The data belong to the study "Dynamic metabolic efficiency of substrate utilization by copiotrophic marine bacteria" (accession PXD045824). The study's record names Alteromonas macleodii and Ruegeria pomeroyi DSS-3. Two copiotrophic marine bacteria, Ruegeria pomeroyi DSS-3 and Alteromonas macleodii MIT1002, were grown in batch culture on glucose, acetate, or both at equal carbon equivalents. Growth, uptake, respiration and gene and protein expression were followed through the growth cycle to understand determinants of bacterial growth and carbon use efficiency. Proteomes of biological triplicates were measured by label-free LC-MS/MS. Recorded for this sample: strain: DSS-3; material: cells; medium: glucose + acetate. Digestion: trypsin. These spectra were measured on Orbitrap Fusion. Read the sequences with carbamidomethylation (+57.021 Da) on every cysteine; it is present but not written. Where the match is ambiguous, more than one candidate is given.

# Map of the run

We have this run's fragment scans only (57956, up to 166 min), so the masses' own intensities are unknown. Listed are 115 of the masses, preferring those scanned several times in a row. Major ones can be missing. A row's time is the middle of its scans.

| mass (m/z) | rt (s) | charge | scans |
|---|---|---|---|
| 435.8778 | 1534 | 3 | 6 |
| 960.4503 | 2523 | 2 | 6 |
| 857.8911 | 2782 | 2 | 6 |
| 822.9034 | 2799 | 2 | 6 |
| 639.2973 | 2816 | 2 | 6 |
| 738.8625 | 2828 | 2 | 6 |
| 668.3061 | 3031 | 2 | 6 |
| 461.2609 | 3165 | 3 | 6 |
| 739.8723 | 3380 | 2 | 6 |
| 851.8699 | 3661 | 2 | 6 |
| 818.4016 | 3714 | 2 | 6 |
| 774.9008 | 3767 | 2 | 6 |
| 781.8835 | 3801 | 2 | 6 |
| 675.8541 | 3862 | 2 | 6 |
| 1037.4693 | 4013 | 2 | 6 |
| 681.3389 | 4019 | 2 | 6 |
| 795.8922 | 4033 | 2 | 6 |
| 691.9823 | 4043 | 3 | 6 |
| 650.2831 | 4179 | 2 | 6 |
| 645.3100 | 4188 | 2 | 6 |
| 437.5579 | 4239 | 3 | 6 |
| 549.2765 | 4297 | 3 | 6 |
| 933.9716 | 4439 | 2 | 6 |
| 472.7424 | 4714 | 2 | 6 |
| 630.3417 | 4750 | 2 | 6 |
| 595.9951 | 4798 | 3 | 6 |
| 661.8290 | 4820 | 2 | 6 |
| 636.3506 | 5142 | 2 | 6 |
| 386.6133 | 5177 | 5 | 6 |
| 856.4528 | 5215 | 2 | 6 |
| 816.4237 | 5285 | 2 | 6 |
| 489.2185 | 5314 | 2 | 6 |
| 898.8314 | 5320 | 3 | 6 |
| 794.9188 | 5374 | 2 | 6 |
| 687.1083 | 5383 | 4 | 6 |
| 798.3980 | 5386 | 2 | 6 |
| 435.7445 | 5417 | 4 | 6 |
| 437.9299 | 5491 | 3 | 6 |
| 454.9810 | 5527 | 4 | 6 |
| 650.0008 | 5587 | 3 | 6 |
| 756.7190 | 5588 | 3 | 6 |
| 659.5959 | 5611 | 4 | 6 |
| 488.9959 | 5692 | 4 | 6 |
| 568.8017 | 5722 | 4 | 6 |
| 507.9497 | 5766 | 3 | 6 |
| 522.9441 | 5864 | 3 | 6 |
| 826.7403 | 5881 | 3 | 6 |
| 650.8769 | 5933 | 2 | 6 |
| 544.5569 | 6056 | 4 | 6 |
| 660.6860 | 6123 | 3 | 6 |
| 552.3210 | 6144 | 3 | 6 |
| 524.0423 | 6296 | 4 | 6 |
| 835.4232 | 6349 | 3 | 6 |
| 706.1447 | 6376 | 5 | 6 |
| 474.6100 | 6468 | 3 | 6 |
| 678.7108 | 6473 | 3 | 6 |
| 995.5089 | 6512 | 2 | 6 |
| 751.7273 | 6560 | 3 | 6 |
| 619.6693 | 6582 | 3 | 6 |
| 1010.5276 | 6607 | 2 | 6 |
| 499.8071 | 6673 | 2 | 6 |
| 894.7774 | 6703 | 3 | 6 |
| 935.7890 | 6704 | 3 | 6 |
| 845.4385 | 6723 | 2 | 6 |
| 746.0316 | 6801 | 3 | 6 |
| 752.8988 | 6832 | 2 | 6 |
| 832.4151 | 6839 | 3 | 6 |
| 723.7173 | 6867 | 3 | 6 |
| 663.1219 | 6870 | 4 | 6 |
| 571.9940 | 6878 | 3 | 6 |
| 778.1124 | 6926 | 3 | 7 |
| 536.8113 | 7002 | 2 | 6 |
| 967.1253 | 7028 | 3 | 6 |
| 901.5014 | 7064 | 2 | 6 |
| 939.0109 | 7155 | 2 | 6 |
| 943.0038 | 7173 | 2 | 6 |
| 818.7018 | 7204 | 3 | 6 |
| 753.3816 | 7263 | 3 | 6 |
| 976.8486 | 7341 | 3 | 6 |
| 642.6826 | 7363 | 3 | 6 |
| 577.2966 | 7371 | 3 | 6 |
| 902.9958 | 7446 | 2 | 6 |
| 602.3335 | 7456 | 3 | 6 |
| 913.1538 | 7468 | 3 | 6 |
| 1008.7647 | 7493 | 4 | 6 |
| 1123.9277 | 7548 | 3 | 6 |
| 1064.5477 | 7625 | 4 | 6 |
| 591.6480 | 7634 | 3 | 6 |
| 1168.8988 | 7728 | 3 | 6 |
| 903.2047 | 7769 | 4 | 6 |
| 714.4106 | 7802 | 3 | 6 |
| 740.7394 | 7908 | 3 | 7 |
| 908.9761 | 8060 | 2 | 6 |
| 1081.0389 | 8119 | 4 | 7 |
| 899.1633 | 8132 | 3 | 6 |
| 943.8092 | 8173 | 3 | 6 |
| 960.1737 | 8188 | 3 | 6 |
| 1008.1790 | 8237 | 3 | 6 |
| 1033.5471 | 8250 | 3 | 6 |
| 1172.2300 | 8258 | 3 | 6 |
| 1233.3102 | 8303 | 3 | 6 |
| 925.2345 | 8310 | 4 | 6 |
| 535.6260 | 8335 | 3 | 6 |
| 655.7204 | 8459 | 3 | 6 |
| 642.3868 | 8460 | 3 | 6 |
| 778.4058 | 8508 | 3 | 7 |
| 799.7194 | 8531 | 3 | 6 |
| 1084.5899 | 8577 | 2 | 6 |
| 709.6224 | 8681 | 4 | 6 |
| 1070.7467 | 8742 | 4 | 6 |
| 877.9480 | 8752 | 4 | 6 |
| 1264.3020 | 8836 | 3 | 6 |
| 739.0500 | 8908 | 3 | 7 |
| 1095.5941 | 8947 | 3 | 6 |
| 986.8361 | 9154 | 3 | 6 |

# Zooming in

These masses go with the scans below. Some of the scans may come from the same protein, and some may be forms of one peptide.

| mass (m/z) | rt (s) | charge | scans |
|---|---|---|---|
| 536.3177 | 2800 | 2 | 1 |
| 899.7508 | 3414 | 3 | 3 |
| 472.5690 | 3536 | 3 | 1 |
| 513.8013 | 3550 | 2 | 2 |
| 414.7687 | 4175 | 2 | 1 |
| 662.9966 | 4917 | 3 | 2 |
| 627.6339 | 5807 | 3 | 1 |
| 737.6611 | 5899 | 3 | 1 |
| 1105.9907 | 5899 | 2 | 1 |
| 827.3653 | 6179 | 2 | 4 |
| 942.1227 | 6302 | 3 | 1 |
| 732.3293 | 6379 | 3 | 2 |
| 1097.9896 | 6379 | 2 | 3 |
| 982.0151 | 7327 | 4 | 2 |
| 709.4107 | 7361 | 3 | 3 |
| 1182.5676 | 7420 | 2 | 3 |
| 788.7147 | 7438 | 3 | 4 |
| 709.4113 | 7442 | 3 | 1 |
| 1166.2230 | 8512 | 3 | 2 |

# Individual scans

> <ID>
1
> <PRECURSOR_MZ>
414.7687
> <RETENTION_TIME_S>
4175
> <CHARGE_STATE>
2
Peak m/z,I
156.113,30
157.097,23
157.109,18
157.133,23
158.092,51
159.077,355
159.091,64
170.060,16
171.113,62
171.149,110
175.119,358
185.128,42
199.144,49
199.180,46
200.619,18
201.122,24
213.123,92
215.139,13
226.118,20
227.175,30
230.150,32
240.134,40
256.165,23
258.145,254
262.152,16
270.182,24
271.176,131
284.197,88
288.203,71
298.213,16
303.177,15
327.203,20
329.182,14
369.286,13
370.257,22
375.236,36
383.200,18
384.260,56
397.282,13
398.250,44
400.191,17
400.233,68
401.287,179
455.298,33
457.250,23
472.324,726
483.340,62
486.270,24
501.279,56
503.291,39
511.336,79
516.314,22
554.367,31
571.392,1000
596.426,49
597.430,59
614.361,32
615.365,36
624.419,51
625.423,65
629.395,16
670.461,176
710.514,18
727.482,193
Peptide: TGVVALIR, 0.99
From: Hippurate hydrolase (SPO1214, Q5LU44)
Ion assignments:
mz,ion
157.097,internal GV
157.109,y1-H2O
157.133,internal AL-CO
158.092,y1-NH3
159.077,b2
171.113,internal VA
171.149,internal VV-CO
175.119,y1
185.128,internal AL
199.144,internal VV
199.180,internal LI-CO
227.175,internal LI
230.150,a3
240.134,b3-H2O
256.165,internal GVV
258.145,b3
270.182,internal VVA
271.176,y2-NH3
284.197,internal VAL
288.203,y2
298.213,internal ALI
327.203,internal GVVA
384.260,y3-NH3
397.282,internal VALI
401.287,y3
455.298,y4-NH3
472.324,y4
554.367,y5-NH3
571.392,y5
670.461,y6
727.482,y7
Probable second peptide in the scan: RIGALLITPQR, 3+, precursor 413.26. Ions: y2 303.177, b4 398.250, y3 400.233, y4 501.279, b5 511.336, y5 614.361, b6 624.419

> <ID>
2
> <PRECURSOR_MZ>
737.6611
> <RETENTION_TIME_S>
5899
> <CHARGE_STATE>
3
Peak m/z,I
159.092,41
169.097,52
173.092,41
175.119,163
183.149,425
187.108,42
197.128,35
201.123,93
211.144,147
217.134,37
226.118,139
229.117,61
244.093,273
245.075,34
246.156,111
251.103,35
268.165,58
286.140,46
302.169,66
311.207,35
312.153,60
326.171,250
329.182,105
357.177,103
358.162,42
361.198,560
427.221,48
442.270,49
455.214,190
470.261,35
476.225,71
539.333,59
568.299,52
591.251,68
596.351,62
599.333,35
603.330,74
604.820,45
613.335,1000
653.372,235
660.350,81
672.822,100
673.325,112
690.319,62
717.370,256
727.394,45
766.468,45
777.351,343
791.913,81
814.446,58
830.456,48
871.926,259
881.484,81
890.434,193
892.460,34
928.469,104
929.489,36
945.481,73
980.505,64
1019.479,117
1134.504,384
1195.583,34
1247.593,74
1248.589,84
Peptide: GADYDDCIENIDIGGPAM[Oxidation]IR, 0.90
From: Bifunctional purine biosynthesis protein PurH (purH, Q5LN38)
Ion assignments:
mz,ion
175.119,y1
244.093,b3
302.169,y5 2+
539.333,y5-CH4SO
596.351,y6-CH4SO
603.330,y5
653.372,y7-CH4SO
660.350,y6
717.370,y7
830.456,y8
881.484,y9-CH4SO
945.481,y9

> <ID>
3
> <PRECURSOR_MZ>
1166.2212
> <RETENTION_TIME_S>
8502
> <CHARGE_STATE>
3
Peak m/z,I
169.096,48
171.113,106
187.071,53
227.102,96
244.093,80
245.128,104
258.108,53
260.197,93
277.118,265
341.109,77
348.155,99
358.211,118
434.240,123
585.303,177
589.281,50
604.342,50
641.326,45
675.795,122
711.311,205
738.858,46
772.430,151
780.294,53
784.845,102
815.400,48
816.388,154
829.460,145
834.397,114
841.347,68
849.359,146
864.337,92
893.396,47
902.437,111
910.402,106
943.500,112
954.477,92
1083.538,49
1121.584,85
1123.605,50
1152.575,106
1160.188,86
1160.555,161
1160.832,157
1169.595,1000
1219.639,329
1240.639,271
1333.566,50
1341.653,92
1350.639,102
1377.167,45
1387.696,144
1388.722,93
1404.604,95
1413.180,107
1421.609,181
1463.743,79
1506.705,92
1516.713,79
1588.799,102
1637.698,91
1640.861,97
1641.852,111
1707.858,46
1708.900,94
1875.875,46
Peptide: ELSYNNINDTDAAFELVAEFAPENGPACAIIK, 0.90
From: Bifunctional purine biosynthesis protein PurH (purH, Q5LN38)
Ion assignments:
mz,ion
258.108,internal DAA
260.197,y2
348.155,internal AFE
585.303,y11 2+
604.342,y5
772.430,y7
816.388,b7-H2O
829.460,y8
834.397,b7
943.500,y9
1152.575,y11-NH3
1160.555,precursor-NH3 3+
1169.595,y11
1240.639,y12
1333.566,b12-NH3
1387.696,y13
1404.604,b13-NH3
1421.609,b13

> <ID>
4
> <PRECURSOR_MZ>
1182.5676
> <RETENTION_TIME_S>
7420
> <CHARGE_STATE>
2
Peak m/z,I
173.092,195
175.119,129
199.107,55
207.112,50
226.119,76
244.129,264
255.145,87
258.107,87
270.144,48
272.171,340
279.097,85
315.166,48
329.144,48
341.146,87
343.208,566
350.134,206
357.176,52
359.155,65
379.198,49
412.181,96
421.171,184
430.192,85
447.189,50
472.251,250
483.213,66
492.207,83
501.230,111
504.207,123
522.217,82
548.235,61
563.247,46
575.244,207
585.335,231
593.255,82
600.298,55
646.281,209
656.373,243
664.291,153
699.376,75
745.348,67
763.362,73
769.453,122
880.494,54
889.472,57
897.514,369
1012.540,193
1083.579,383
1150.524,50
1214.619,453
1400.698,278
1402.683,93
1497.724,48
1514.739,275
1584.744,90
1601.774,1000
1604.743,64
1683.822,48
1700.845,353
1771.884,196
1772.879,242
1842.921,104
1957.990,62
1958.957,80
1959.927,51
Peptide: TAAYDAAVSNWMADQLALEAPR, 0.95
From: Bifunctional purine biosynthesis protein PurH (purH, Q5LN38)
Ion assignments:
mz,ion
173.092,b2
175.119,y1
226.119,b3-H2O
244.129,b3
255.145,y2-NH3
258.107,internal DAA
272.171,y2
279.097,internal YD
343.208,y3
350.134,internal AYD
357.176,internal DQL
421.171,internal AAYD
472.251,y4
504.207,b5-H2O
522.217,b5
575.244,b6-H2O
585.335,y5
593.255,b6
646.281,b7-H2O
656.373,y6
664.291,b7
745.348,b8-H2O
763.362,b8
769.453,y7
880.494,y8-NH3
897.514,y8
1012.540,y9
1083.579,y10
1150.524,b11
1214.619,y11
1400.698,y12
1497.724,y13-NH3
1514.739,y13
1584.744,y14-NH3
1601.774,y14
1683.822,y15-NH3
1700.845,y15
1771.884,y16
1772.879,y16 M+1
1842.921,y17

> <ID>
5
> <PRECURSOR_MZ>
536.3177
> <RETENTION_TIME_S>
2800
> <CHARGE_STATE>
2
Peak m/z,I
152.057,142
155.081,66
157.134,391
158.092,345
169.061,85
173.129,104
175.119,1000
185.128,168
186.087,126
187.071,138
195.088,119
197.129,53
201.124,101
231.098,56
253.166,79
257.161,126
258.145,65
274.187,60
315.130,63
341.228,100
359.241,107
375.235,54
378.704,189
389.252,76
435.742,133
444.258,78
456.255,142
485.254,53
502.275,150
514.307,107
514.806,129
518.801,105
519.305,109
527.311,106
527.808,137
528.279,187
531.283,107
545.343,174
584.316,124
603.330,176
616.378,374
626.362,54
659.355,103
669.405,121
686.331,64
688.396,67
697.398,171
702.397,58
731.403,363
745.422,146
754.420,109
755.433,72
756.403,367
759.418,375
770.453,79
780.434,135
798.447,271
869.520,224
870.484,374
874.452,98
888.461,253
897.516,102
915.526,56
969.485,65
Peptide: ALRDAGLTVR, 0.99
From: Bifunctional purine biosynthesis protein PurH (purH, Q5LN38)
Ion assignments:
mz,ion
157.134,a2
158.092,y1-NH3
173.129,internal TV-CO
175.119,y1
185.128,b2
187.071,internal DA
201.124,internal TV
257.161,y2-NH3
274.187,y2
341.228,b3
375.235,y3
435.742,y8-NH3 2+
444.258,y8 2+
456.255,b4
527.311,precursor-H2O 2+
527.808,precursor-NH3 2+
545.343,y5
584.316,b6
616.378,y6
669.405,a7
697.398,b7
731.403,y7
770.453,a8
780.434,b8-H2O
798.447,b8
869.520,a9
870.484,y8-NH3
897.516,b9
Probable second peptide in the scan: NAEGVTPVMR, 2+, precursor 537.27. Ions: b2 186.087, b3 315.130, y5 603.330, y6 702.397, y7 759.418, y8 888.461

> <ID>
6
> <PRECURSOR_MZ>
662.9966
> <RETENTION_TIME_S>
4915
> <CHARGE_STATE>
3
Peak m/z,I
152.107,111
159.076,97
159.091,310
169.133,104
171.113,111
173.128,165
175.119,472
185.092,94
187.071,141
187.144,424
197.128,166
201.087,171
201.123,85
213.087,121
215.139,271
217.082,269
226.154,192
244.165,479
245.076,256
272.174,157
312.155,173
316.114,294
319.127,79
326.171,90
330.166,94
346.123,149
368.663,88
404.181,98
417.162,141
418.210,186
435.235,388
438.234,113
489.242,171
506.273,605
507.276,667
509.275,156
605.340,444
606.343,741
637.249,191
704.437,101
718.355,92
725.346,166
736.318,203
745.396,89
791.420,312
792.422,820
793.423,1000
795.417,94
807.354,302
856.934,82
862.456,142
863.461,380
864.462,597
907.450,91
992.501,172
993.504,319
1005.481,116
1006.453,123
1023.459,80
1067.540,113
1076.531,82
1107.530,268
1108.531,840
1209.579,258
Peptide: HANPCGVALGATLSEAYQK, 0.90
From: Bifunctional purine biosynthesis protein PurH (purH, Q5LN38)
Ion assignments:
mz,ion
319.127,b6 2+
368.663,b7 2+
404.181,b8 2+
438.234,y3
509.275,y4
637.249,b6
725.346,y6
736.318,b7
807.354,b8
992.501,y9-H2O
1067.540,y10

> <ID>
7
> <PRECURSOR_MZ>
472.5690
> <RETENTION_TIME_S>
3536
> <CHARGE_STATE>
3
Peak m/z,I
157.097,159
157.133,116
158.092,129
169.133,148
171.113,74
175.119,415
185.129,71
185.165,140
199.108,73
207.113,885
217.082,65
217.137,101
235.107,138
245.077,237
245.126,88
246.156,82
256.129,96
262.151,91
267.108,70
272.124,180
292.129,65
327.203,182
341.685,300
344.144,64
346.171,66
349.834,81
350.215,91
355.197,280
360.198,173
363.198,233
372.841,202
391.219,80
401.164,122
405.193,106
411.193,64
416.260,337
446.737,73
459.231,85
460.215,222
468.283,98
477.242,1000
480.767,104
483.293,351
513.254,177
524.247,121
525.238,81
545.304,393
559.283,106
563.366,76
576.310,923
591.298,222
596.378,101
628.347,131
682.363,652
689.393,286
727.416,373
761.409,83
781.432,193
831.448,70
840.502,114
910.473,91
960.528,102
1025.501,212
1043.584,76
Peptide: AYGVDEVHEGIAR, 0.99
From: Hippurate hydrolase (SPO1214, Q5LU44)
Ion assignments:
mz,ion
158.092,y1-NH3
175.119,y1
207.113,a2
235.107,b2
246.156,y2
272.124,internal GVD
292.129,b3
341.685,y6 2+
344.144,internal VDE
391.219,y7 2+
401.164,internal GVDE
416.260,y4
446.737,y8-H2O 2+
513.254,y9 2+
545.304,y5
591.298,y11 2+
682.363,y6
781.432,y7
910.473,y8
1025.501,y9
Probable second peptide in the scan: LMKPTGVIVNTSR, 3+, precursor 472.61. Ions: y2 262.151, y3 363.198, y4 477.242, y5 576.310, b6 628.347, y6 689.393, b7 727.416, b8 840.502, y10 1043.584

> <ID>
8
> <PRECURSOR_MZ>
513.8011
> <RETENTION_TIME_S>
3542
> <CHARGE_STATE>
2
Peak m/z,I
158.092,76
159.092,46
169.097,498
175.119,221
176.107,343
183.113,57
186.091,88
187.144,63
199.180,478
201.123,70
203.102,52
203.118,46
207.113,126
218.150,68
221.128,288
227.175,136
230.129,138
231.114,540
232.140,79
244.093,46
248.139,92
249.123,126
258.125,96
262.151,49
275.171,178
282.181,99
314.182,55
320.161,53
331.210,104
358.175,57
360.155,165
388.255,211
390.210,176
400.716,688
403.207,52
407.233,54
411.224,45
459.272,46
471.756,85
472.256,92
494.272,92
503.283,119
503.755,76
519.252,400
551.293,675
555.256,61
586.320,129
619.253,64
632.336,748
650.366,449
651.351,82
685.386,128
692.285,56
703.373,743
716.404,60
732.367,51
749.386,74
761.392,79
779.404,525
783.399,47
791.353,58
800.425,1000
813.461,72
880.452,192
Peptide: ILPAIEQSR, 0.99
From: Hippurate hydrolase (SPO1214, Q5LU44)
Ion assignments:
mz,ion
158.092,y1-NH3
175.119,y1
199.180,a2
227.175,b2
262.151,y2
282.181,internal LPA
390.210,y3
400.716,y7 2+
411.224,internal PAIE
519.252,y4
632.336,y5
703.373,y6
783.399,y7-NH3
800.425,y7
Probable second peptide in the scan: QFVM[Oxidation]DLGAK, 2+, precursor 512.76. Ions: y2 218.150, y3 275.171, y4 388.255, y5 503.283, y7 749.386

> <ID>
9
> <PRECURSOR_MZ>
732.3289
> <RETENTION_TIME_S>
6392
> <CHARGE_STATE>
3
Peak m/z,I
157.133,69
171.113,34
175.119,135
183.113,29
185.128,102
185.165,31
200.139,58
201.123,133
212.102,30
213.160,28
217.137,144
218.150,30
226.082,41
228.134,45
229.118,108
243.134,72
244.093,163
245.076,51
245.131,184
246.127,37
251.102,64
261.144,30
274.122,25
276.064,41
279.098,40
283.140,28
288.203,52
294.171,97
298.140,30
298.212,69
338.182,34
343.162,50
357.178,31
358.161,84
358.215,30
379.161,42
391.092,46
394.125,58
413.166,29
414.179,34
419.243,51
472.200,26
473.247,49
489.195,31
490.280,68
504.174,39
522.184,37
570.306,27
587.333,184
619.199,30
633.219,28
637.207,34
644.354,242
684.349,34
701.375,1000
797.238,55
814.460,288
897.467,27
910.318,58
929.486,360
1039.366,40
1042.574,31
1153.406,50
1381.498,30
Against scan 2, the neutral mass is about 16.00 Da lighter. The peaks in common include that scan's b3 and y1. Moved by the same mass, divided by the ion's charge: scan 2's y5 to 587.333, y5 2+ to 294.171, y6 to 644.354, y7 to 701.375, y8 to 814.460.
Peptide: GADYDDCIENIDIGGPAMIR, 0.99
From: Bifunctional purine biosynthesis protein PurH (purH, Q5LN38)
Ion assignments:
mz,ion
171.113,internal IG
175.119,y1
200.139,internal NI-CO
201.123,internal ID-CO
212.102,internal GGP
217.137,internal MI-CO
226.082,b3-H2O
228.134,internal NI
229.118,internal ID
243.134,internal IE
244.093,b3
245.131,internal MI
246.127,internal CI-CO
251.102,internal DY-CO
274.122,internal CI
276.064,internal DC
279.098,internal DY
283.140,internal GGPA
288.203,y2
294.171,y5 2+
343.162,internal NID
357.178,internal IEN
391.092,internal DDC
394.125,internal DYD
419.243,y3
472.200,internal ENID
490.280,y4
504.174,b5-H2O
522.184,b5
570.306,y5-NH3
587.333,y5
619.199,b6-H2O
637.207,b6
644.354,y6
684.349,y7-NH3
701.375,y7
797.238,b7
814.460,y8
910.318,b8
929.486,y9
1039.366,b9
1042.574,y10
1153.406,b10

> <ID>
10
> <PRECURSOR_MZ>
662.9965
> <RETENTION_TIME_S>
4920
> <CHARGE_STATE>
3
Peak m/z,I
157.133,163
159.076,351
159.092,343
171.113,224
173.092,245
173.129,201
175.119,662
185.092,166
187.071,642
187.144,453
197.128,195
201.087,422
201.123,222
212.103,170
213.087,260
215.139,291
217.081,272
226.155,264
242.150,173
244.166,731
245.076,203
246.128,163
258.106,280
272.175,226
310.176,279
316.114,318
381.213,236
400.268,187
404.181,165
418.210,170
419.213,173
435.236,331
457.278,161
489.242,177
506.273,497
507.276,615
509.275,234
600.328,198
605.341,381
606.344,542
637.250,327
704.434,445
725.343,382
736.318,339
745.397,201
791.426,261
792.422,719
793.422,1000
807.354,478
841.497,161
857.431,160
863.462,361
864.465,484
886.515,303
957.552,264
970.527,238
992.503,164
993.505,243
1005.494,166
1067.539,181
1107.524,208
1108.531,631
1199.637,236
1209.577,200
Same precursor as scan 6 and at about the same time. The peaks in common include scan 6's b6, b7, b8, b8 2+, y4, y6 and y10.
Peptide: HANPCGVALGATLSEAYQK, 0.90
From: Bifunctional purine biosynthesis protein PurH (purH, Q5LN38)
Ion assignments:
mz,ion
404.181,b8 2+
489.242,b10 2+
509.275,y4
637.250,b6
725.343,y6
736.318,b7
807.354,b8
992.503,y9-H2O
1067.539,y10
Probable second peptide in the scan: ADAEECLTQEHPLLAYK, 3+, precursor 663.32. Ions: b2 187.071, b3 258.106, y2 310.176, y3 381.213, y6 704.434, y7 841.497, y8 970.527, y10 1199.637

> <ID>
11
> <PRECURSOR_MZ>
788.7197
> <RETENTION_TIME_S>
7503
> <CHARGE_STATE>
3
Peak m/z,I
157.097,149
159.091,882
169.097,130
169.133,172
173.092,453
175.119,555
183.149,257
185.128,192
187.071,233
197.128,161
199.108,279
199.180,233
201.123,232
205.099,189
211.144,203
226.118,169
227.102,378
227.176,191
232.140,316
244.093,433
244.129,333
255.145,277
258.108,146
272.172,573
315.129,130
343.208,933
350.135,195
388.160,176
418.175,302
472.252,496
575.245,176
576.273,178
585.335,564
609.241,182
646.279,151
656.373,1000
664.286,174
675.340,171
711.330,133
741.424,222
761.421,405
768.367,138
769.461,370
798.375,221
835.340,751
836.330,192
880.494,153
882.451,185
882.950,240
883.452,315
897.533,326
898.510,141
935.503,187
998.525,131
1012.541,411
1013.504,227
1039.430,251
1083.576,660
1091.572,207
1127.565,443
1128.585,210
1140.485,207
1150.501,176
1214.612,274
Same neutral mass as scan 4, in a different charge state. Recurring here: scan 4's y3, y4, y5, y6, y7, y9, y10 and y11.
Peptide: TAAYDAAVSNWMADQLALEAPR, 0.90
From: Bifunctional purine biosynthesis protein PurH (purH, Q5LN38)
Ion assignments:
mz,ion
159.091,W immonium
169.097,internal AP
173.092,b2
175.119,y1
185.128,internal LA
187.071,internal DA
226.118,b3-H2O
244.093,internal DQ
244.129,b3
255.145,y2-NH3
258.108,internal DAA
272.172,y2
315.129,internal ADQ
343.208,y3
350.135,internal AYD
388.160,internal SNW
472.252,y4
575.245,b6-H2O
585.335,y5
646.279,b7-H2O
656.373,y6
769.461,y7
880.494,y8-NH3
1012.541,y9
1083.576,y10
1214.612,y11

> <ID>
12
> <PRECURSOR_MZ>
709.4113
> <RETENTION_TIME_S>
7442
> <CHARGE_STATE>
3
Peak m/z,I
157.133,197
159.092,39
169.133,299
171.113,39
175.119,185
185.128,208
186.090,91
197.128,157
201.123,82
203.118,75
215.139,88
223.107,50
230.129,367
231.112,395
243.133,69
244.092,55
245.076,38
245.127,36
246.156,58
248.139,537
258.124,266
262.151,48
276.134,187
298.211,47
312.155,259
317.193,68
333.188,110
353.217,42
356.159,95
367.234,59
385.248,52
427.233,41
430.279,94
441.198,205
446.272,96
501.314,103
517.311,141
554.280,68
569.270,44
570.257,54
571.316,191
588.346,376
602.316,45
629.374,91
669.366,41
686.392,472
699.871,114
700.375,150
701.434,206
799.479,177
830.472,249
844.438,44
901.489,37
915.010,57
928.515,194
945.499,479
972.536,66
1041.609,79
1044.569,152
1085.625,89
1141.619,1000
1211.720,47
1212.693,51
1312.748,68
Peptide: ALLSVSDKTGLIELGQALAAR, 0.99
From: Bifunctional purine biosynthesis protein PurH (purH, Q5LN38)
Ion assignments:
mz,ion
157.133,a2
175.119,y1
185.128,b2
246.156,y2
298.211,b3
317.193,y3
367.234,b4-H2O
385.248,b4
430.279,y4
501.314,y5
629.374,y6
669.366,y7-NH3
686.392,y7
799.479,y8
915.010,y18 2+
928.515,y9
972.536,b10
1041.609,y10
1085.625,b11
1211.720,y12
1312.748,y13

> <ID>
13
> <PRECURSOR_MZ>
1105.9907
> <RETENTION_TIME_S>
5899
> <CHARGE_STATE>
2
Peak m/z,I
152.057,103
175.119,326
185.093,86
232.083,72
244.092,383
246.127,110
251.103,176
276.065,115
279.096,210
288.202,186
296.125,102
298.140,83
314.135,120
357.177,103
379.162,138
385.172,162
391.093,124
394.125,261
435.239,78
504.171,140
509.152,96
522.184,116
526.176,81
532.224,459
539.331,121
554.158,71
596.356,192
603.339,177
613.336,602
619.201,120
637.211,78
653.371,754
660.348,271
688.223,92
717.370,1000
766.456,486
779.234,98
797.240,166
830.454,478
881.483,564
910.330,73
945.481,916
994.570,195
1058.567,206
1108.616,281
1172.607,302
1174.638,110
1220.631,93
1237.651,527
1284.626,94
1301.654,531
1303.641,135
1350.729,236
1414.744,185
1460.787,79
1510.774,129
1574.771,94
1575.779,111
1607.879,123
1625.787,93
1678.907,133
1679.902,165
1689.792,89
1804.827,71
The same neutral mass as scan 2, in a different charge state and at about the same time. The peaks in common include scan 2's b3, y1, y6, y7, y8 and y9.
Peptide: GADYDDCIENIDIGGPAM[Oxidation]IR, 0.99
From: Bifunctional purine biosynthesis protein PurH (purH, Q5LN38)
Ion assignments:
mz,ion
175.119,y1
244.092,b3
251.103,internal DY-CO
276.065,internal DC
279.096,internal DY
288.202,y2
357.177,internal IEN
391.093,internal DDC
394.125,internal DYD
435.239,y3
504.171,b5-H2O
509.152,internal DYDD
522.184,b5
539.331,y5-CH4SO
554.158,internal YDDC
619.201,b6-H2O
637.211,b6
653.371,y7-CH4SO
660.348,y6
717.370,y7
766.456,y8-CH4SO
779.234,b7-H2O
797.240,b7
830.454,y8
881.483,y9-CH4SO
910.330,b8
945.481,y9
994.570,y10-CH4SO
1058.567,y10
1108.616,y11-CH4SO
1172.607,y11
1237.651,y12-CH4SO
1284.626,y12-NH3
1301.654,y12
1350.729,y13-CH4SO
1414.744,y13
1510.774,y14-CH4SO
1574.771,y14
1575.779,y14 M+1
1625.787,y15-CH4SO
1689.792,y15
1804.827,y16

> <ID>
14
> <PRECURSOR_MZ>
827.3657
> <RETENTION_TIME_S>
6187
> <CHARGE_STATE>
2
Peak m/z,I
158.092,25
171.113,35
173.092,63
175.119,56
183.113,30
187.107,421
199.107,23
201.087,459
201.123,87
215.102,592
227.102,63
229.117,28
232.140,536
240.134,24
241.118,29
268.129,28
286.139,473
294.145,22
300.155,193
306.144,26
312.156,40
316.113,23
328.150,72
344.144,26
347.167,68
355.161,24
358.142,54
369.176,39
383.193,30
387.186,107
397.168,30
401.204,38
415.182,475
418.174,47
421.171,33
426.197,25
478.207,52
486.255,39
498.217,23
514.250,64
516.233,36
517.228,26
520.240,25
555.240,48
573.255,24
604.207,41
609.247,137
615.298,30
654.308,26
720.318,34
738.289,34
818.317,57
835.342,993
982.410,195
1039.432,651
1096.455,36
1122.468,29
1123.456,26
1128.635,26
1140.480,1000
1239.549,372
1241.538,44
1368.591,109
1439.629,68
Peptide: DVAEVTGFPEMMDGR, 0.99
From: Bifunctional purine biosynthesis protein PurH (purH, Q5LN38)
Ion assignments:
mz,ion
158.092,y1-NH3
171.113,internal VA
173.092,internal AE-CO
175.119,y1
183.113,internal VT-H2O
187.107,a2
199.107,internal PE-CO
201.087,internal AE
201.123,internal VT
215.102,b2
227.102,internal PE
229.117,internal EV
232.140,y2
268.129,b3-H2O
286.139,b3
300.155,internal VAE
306.144,internal TGF
347.167,y3
358.142,internal PEM
387.186,a4
397.168,b4-H2O
401.204,internal AEVT
415.182,b4
418.174,y7 2+
478.207,y4
486.255,a5
514.250,b5
604.207,internal PEMMD
609.247,y5
615.298,b6
654.308,b7-H2O
720.318,y13 2+
738.289,y6
818.317,y7-NH3
835.342,y7
982.410,y8
1039.432,y9
1122.468,y10-H2O
1123.456,y10-NH3
1140.480,y10
1239.549,y11
1368.591,y12
1439.629,y13

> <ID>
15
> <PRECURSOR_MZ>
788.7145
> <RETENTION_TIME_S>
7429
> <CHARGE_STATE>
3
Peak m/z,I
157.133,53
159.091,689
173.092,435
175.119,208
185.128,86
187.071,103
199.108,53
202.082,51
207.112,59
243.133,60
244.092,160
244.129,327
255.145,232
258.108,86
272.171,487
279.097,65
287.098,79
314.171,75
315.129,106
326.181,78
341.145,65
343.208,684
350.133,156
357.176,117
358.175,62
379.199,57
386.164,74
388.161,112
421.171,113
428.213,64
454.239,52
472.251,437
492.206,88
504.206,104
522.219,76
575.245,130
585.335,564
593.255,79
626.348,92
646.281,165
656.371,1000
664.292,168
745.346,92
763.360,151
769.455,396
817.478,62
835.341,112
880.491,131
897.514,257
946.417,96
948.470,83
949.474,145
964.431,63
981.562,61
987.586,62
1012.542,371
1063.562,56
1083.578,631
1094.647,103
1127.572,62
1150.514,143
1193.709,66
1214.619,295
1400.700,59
Same neutral mass as scan 4, in a different charge state and at about the same time. The peaks in common include scan 4's y5, y6, y7, y8, y9, y10, y11 and y12.
Peptide: TAAYDAAVSNWMADQLALEAPR, 0.99
From: Bifunctional purine biosynthesis protein PurH (purH, Q5LN38)
Ion assignments:
mz,ion
157.133,internal LA-CO
159.091,W immonium
173.092,b2
175.119,y1
185.128,internal LA
187.071,internal DA
202.082,internal SN
243.133,internal LE
244.092,internal DQ
244.129,b3
255.145,y2-NH3
258.108,internal DAA
272.171,y2
279.097,internal YD
314.171,internal ALE
315.129,internal ADQ
326.181,y3-NH3
343.208,y3
350.133,internal AYD
357.176,internal DQL
388.161,internal SNW
421.171,internal AAYD
428.213,internal ADQL
454.239,y4-H2O
472.251,y4
504.206,b5-H2O
522.219,b5
575.245,b6-H2O
585.335,y5
593.255,b6
646.281,b7-H2O
656.371,y6
664.292,b7
745.346,b8-H2O
763.360,b8
769.455,y7
880.491,y8-NH3
897.514,y8
946.417,b10-H2O
964.431,b10
1012.542,y9
1083.578,y10
1150.514,b11
1214.619,y11
1400.700,y12

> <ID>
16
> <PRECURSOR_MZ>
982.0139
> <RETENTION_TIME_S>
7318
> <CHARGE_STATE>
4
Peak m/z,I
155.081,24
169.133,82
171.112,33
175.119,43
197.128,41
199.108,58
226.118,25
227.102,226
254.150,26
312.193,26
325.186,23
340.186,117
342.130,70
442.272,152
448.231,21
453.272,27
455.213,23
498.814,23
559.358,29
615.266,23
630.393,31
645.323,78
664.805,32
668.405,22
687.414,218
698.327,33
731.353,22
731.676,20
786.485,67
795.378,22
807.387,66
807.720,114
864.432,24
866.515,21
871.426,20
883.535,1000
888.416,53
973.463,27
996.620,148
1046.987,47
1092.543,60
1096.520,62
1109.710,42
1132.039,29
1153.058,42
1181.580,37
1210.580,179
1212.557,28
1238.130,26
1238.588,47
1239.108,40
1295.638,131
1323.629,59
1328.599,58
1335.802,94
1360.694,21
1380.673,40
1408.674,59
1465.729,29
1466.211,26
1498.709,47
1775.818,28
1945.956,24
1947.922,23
Peptide: AVPGAYCTLSHAGNVPVHNPGYVLDPEILPVGASILAR, 0.90
From: Hippurate hydrolase (SPO1214, Q5LU44)
Ion assignments:
mz,ion
155.081,internal PG
169.133,internal VP-CO
171.112,b2
175.119,y1
197.128,internal VP
199.108,internal PE-CO
226.118,internal PGA
227.102,internal PE
254.150,internal VPG
325.186,b4
340.186,internal PEI
342.130,internal DPE
442.272,y9 2+
448.231,internal PVHN
453.272,internal PEIL
455.213,internal LDPE
498.814,y10 2+
559.358,y5
630.393,y6
645.323,internal PGYVLD
668.405,y13 2+
687.414,y7
786.485,y8
866.515,y9-NH3
883.535,y9
973.463,b19 2+
996.620,y10
1109.710,y11
1132.039,b22 2+
1181.580,b23 2+
1210.580,b12-H2O
1238.130,b24 2+
1295.638,b25 2+
1335.802,y13
1408.674,b27 2+
1498.709,b15
1945.956,b19

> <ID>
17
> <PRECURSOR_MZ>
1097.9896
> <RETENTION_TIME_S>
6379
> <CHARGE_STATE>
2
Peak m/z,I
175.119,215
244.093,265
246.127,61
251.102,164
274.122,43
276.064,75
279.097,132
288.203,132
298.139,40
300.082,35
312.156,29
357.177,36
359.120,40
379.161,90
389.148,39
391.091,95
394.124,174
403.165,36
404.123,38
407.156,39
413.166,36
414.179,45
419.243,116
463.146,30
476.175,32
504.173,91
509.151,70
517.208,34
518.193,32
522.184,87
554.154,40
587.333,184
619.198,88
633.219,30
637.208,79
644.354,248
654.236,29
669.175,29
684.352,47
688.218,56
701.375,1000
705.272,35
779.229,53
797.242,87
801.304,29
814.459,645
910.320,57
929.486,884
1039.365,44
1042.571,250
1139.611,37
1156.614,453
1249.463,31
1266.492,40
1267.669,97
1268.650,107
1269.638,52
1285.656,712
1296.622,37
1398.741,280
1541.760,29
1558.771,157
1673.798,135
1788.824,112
The same neutral mass as scan 9, at another charge and at about the same time. Shared peaks include scan 9's y2, y3, y5, y6, y7, y8, y9 and y10.
Peptide: GADYDDCIENIDIGGPAMIR, 0.99
From: Bifunctional purine biosynthesis protein PurH (purH, Q5LN38)
Ion assignments:
mz,ion
175.119,y1
244.093,b3
246.127,internal CI-CO
251.102,internal DY-CO
274.122,internal CI
276.064,internal DC
279.097,internal DY
288.203,y2
357.177,internal IEN
379.161,a4
389.148,b4-H2O
391.091,internal DDC
394.124,internal DYD
403.165,internal CIE
407.156,b4
419.243,y3
504.173,b5-H2O
509.151,internal DYDD
517.208,internal CIEN
518.193,internal DCIE
522.184,b5
554.154,internal YDDC
587.333,y5
619.198,b6-H2O
637.208,b6
644.354,y6
684.352,y7-NH3
701.375,y7
779.229,b7-H2O
797.242,b7
814.459,y8
910.320,b8
929.486,y9
1039.365,b9
1042.571,y10
1156.614,y11
1249.463,b11-NH3
1266.492,b11
1285.656,y12
1398.741,y13
1558.771,y14
1673.798,y15
1788.824,y16

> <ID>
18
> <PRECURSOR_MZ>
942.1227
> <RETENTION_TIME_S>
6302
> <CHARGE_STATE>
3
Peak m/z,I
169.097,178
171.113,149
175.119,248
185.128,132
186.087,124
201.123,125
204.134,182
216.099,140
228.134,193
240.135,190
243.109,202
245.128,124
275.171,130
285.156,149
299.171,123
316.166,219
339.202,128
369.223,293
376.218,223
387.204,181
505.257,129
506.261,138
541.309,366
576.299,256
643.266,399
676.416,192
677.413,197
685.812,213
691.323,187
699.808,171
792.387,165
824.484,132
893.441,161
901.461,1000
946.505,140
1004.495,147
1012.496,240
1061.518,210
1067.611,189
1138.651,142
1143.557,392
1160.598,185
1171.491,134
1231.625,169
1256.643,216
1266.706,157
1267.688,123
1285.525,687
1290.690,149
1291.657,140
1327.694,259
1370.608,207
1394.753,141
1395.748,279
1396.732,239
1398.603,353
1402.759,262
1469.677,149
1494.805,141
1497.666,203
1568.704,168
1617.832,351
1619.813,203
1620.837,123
Peptide: AFDCDRTSAFGGIVALNQPLDAETAGK, 0.99
From: Bifunctional purine biosynthesis protein PurH (purH, Q5LN38)
Ion assignments:
mz,ion
171.113,internal GI
185.128,internal AL
204.134,y2
228.134,internal LN
243.109,internal NQ
275.171,y3
299.171,internal ALN
339.202,internal QPL
376.218,y4
505.257,y5
506.261,y10-H2O 2+
576.299,y6
643.266,b12 2+
691.323,y7
699.808,b13 2+
901.461,y9
1012.496,y10-NH3
1143.557,y11
1171.491,b10
1256.643,y12
1285.525,b12
1327.694,y13
1370.608,a13
1398.603,b13
1469.677,a14
1497.666,b14
1568.704,b15

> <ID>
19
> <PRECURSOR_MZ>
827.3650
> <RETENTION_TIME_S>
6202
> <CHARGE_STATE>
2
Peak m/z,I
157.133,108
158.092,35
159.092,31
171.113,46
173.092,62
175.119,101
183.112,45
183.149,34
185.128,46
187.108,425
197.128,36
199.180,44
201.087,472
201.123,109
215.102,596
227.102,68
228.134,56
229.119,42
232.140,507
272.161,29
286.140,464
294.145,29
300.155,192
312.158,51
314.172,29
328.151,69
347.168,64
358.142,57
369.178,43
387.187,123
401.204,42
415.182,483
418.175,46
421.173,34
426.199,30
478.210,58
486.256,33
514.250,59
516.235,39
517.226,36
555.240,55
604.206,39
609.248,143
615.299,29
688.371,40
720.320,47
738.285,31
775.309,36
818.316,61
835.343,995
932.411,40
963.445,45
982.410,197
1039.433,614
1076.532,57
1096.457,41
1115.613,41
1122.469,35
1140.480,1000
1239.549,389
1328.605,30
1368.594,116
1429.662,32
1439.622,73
The same precursor as scan 14 and at about the same time. Recurring here: scan 14's y7 2+, y8, y9, y10, y11, y12, y13 and y13 2+.
Peptide: DVAEVTGFPEMMDGR, 0.99
From: Bifunctional purine biosynthesis protein PurH (purH, Q5LN38)
Ion assignments:
mz,ion
158.092,y1-NH3
171.113,internal VA
173.092,internal AE-CO
175.119,y1
183.112,internal VT-H2O
187.108,a2
201.087,internal AE
201.123,internal VT
215.102,b2
227.102,internal PE
229.119,internal EV
232.140,y2
286.140,b3
300.155,internal VAE
347.168,y3
358.142,internal PEM
387.187,a4
401.204,internal AEVT
415.182,b4
418.175,y7 2+
478.210,y4
486.256,a5
514.250,b5
604.206,internal PEMMD
609.248,y5
615.299,b6
720.320,y13 2+
738.285,y6
818.316,y7-NH3
835.343,y7
982.410,y8
1039.433,y9
1122.469,y10-H2O
1140.480,y10
1239.549,y11
1368.594,y12
1439.622,y13

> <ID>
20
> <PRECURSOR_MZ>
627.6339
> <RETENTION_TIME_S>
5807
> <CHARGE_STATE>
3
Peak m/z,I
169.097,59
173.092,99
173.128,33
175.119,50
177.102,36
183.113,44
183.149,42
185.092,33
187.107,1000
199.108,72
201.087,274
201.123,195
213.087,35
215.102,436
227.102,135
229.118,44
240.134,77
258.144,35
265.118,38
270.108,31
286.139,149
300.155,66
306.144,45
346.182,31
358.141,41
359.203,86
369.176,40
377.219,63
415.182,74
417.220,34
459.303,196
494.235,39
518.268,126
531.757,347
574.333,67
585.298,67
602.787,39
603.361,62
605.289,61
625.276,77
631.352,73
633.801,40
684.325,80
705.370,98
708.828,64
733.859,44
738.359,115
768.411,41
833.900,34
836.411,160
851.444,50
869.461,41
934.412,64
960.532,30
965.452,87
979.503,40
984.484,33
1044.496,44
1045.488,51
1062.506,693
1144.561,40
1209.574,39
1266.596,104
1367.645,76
Compared with scan 14, the neutral mass is about 227.16 Da heavier. The peaks in common include scan 14's b2, b3 and b4. Moved by the same mass: that scan's y2 to 459.303 (y4 here), y3 to 574.333 (y5 here), y4 to 705.370 (y6 here), y5 to 836.411 (y7 here), y6 to 965.452 (y8 here).
Peptide: DVAEVTGFPEMMDGRVK, 0.99
From: Bifunctional purine biosynthesis protein PurH (purH, Q5LN38)
Ion assignments:
mz,ion
173.092,internal AE-CO
173.128,internal VT-CO
183.113,internal VT-H2O
187.107,a2
199.108,internal PE-CO
201.087,internal AE
201.123,internal VT
215.102,b2
227.102,internal PE
229.118,internal EV
258.144,a3
286.139,b3
300.155,internal VAE
306.144,internal TGF
358.141,internal PEM
415.182,b4
459.303,y4
531.757,y9 2+
574.333,y5
605.289,y10 2+
633.801,y11 2+
684.325,y12 2+
705.370,y6
733.859,y13 2+
833.900,y15 2+
836.411,y7
965.452,y8
1044.496,y9-H2O
1045.488,b10
1062.506,y9
1209.574,y10
1266.596,y11
1367.645,y12
Probable second peptide in the scan: AAVHDMILQLPDGYDTHITAGGGR, 4+, precursor 627.81. Ions: y1 175.119, y4 346.182, y5 417.220, b5 494.235, y6 518.268, b6 625.276, y7 631.352, b7 738.359, y8 768.411, b8 851.444, y9 869.461, b9 979.503, y10 984.484

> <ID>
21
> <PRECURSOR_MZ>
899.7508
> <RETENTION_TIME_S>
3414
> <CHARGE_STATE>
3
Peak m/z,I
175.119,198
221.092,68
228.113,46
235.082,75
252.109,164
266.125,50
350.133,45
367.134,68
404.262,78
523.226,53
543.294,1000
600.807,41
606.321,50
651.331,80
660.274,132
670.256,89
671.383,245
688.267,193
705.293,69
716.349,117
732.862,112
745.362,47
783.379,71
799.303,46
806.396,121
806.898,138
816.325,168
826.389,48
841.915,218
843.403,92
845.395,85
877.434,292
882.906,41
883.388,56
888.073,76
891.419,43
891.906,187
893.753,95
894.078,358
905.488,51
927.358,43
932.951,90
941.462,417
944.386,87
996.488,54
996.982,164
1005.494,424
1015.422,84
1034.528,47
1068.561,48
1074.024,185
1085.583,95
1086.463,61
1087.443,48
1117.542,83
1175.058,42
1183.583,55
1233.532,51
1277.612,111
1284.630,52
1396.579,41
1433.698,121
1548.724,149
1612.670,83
Peptide: YGENSHQQAAFYTDGSNRPGVATAR, 0.99
From: Bifunctional purine biosynthesis protein PurH (purH, Q5LN38)
Ion assignments:
mz,ion
175.119,y1
221.092,b2
266.125,internal HQ
350.133,b3
543.294,y11 2+
600.807,y12 2+
651.331,y13 2+
660.274,a6
670.256,b6-H2O
671.383,y7
688.267,b6
732.862,y14 2+
783.379,y22 3+
799.303,b7-NH3
806.396,y15 2+
806.898,y15 2+ M+1
816.325,b7
826.389,y23 3+
841.915,y16 2+
845.395,y24 3+
877.434,y17 2+
893.753,precursor-H2O 3+
894.078,precursor-NH3 3+
927.358,b8-NH3
932.951,y18-NH3 2+
941.462,y18 2+
944.386,b8
996.488,y19-H2O 2+
996.982,y19-NH3 2+
1005.494,y19 2+
1015.422,b9
1068.561,y11-NH3
1074.024,y20 2+
1085.583,y11
1086.463,b10
1117.542,y21 2+
1183.583,y12-NH3
1233.532,b11
1284.630,y13-NH3
1396.579,b12
1612.670,b14
Probable second peptide in the scan: NHDGVNEEWISDKTR, 2+, precursor 900.42. Ions: b2 252.109, b3 367.134, y3 404.262, b5 523.226, y5 606.321, y7 905.488, y8 1034.528, y10 1277.612, y12 1433.698, y13 1548.724

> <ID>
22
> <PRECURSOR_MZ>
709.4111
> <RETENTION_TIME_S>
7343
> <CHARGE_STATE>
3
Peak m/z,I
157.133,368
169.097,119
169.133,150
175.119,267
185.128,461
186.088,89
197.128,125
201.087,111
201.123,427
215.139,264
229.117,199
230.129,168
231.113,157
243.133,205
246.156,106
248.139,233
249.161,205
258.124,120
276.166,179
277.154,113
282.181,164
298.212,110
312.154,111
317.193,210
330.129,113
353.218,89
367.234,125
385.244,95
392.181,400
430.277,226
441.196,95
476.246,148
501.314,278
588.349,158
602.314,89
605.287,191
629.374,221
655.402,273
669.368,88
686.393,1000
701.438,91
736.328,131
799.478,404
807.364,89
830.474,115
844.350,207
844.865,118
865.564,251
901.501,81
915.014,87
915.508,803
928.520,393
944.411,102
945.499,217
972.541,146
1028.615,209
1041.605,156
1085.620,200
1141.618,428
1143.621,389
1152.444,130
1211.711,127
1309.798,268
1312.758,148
The same precursor as scan 12, but 2 min earlier. The peaks in common include scan 12's y6, y7, y8, y9, y10, y12, y13 and y18 2+.
Peptide: ALLSVSDKTGLIELGQALAAR, 0.99
From: Bifunctional purine biosynthesis protein PurH (purH, Q5LN38)
Ion assignments:
mz,ion
157.133,a2
175.119,y1
185.128,b2
186.088,internal GQ
201.123,internal LS
215.139,internal IE-CO
243.133,internal IE
246.156,y2
298.212,b3
317.193,y3
367.234,b4-H2O
385.244,b4
430.277,y4
501.314,y5
629.374,y6
669.368,y7-NH3
686.393,y7
799.478,y8
915.014,y18 2+
915.508,b9
928.520,y9
972.541,b10
1041.605,y10
1085.620,b11
1211.711,y12
1312.758,y13

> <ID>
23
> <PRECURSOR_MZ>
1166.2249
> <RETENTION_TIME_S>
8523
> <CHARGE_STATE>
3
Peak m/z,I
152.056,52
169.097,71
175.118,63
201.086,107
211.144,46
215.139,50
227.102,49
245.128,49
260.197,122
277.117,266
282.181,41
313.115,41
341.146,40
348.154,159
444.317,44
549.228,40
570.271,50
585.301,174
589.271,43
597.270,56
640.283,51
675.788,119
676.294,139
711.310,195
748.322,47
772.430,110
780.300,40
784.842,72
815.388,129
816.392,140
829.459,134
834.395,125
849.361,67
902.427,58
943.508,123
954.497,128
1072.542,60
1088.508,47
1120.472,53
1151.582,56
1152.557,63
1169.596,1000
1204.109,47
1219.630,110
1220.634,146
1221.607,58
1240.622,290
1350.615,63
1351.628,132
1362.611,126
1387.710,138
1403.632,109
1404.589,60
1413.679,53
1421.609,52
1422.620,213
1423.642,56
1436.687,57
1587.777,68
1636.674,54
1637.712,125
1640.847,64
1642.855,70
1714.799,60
Same precursor as scan 3 and at about the same time. Recurring here: scan 3's y2, y7, y8, y9, y11, y11 2+, y12 and y13.
Peptide: ELSYNNINDTDAAFELVAEFAPENGPACAIIK, 0.90
From: Bifunctional purine biosynthesis protein PurH (purH, Q5LN38)
Ion assignments:
mz,ion
169.097,internal AP
201.086,internal AE
215.139,a2
227.102,internal PE
260.197,y2
277.117,internal FE
341.146,internal PEN
348.154,internal AFE
444.317,y4
585.301,y11 2+
772.430,y7
816.392,b7-H2O
829.459,y8
834.395,b7
943.508,y9
1072.542,y10
1151.582,y11-H2O
1152.557,y11-NH3
1169.596,y11
1240.622,y12
1387.710,y13
1404.589,b13-NH3
1421.609,b13
1436.687,y27-H2O 2+
1587.777,y15

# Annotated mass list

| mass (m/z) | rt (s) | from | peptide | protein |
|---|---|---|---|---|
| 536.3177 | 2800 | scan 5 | ALRDAGLTVR | purH |
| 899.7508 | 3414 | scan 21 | YGENSHQQAAFYTDGSNRPGVATAR | purH |
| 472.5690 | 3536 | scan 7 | AYGVDEVHEGIAR | Hippurate hydrolase (Q5LU44) |
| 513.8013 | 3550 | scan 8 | ILPAIEQSR | Hippurate hydrolase (Q5LU44) |
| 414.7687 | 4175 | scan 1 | TGVVALIR | Hippurate hydrolase (Q5LU44) |
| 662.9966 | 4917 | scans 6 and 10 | HANPCGVALGATLSEAYQK | purH |
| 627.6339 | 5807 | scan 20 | DVAEVTGFPEMMDGRVK | purH |
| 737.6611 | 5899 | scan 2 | GADYDDCIENIDIGGPAM[Oxidation]IR | purH |
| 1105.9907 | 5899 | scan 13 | GADYDDCIENIDIGGPAM[Oxidation]IR | purH |
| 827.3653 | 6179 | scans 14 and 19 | DVAEVTGFPEMMDGR | purH |
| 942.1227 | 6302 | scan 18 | AFDCDRTSAFGGIVALNQPLDAETAGK | purH |
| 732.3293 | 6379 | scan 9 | GADYDDCIENIDIGGPAMIR | purH |
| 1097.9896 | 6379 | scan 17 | GADYDDCIENIDIGGPAMIR | purH |
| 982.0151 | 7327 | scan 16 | AVPGAYCTLSHAGNVPVHNPGYVLDPEILPVGASILAR | Hippurate hydrolase (Q5LU44) |
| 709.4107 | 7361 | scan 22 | ALLSVSDKTGLIELGQALAAR | purH |
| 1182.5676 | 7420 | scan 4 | TAAYDAAVSNWMADQLALEAPR | purH |
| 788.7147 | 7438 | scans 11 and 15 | TAAYDAAVSNWMADQLALEAPR | purH |
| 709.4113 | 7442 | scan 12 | ALLSVSDKTGLIELGQALAAR | purH |
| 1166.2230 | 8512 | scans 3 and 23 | ELSYNNINDTDAAFELVAEFAPENGPACAIIK | purH |

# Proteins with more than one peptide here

- Scans 1, 7, 8 and 16: 4 peptides of Hippurate hydrolase (SPO1214, Q5LU44). These scans cover residues 3-11, 44-64 and 342-379 of its 389 residues.
- Scans 2, 3, 4, 5, 6, 9, 10, 11, 12, 13, 14, 15, 17, 18, 19, 20, 21, 22 and 23: 10 peptides of Bifunctional purine biosynthesis protein PurH (purH, Q5LN38). These scans cover residues 10-30, 43-69, 117-136, 184-205, 219-243 and 249-326 of its 529 residues.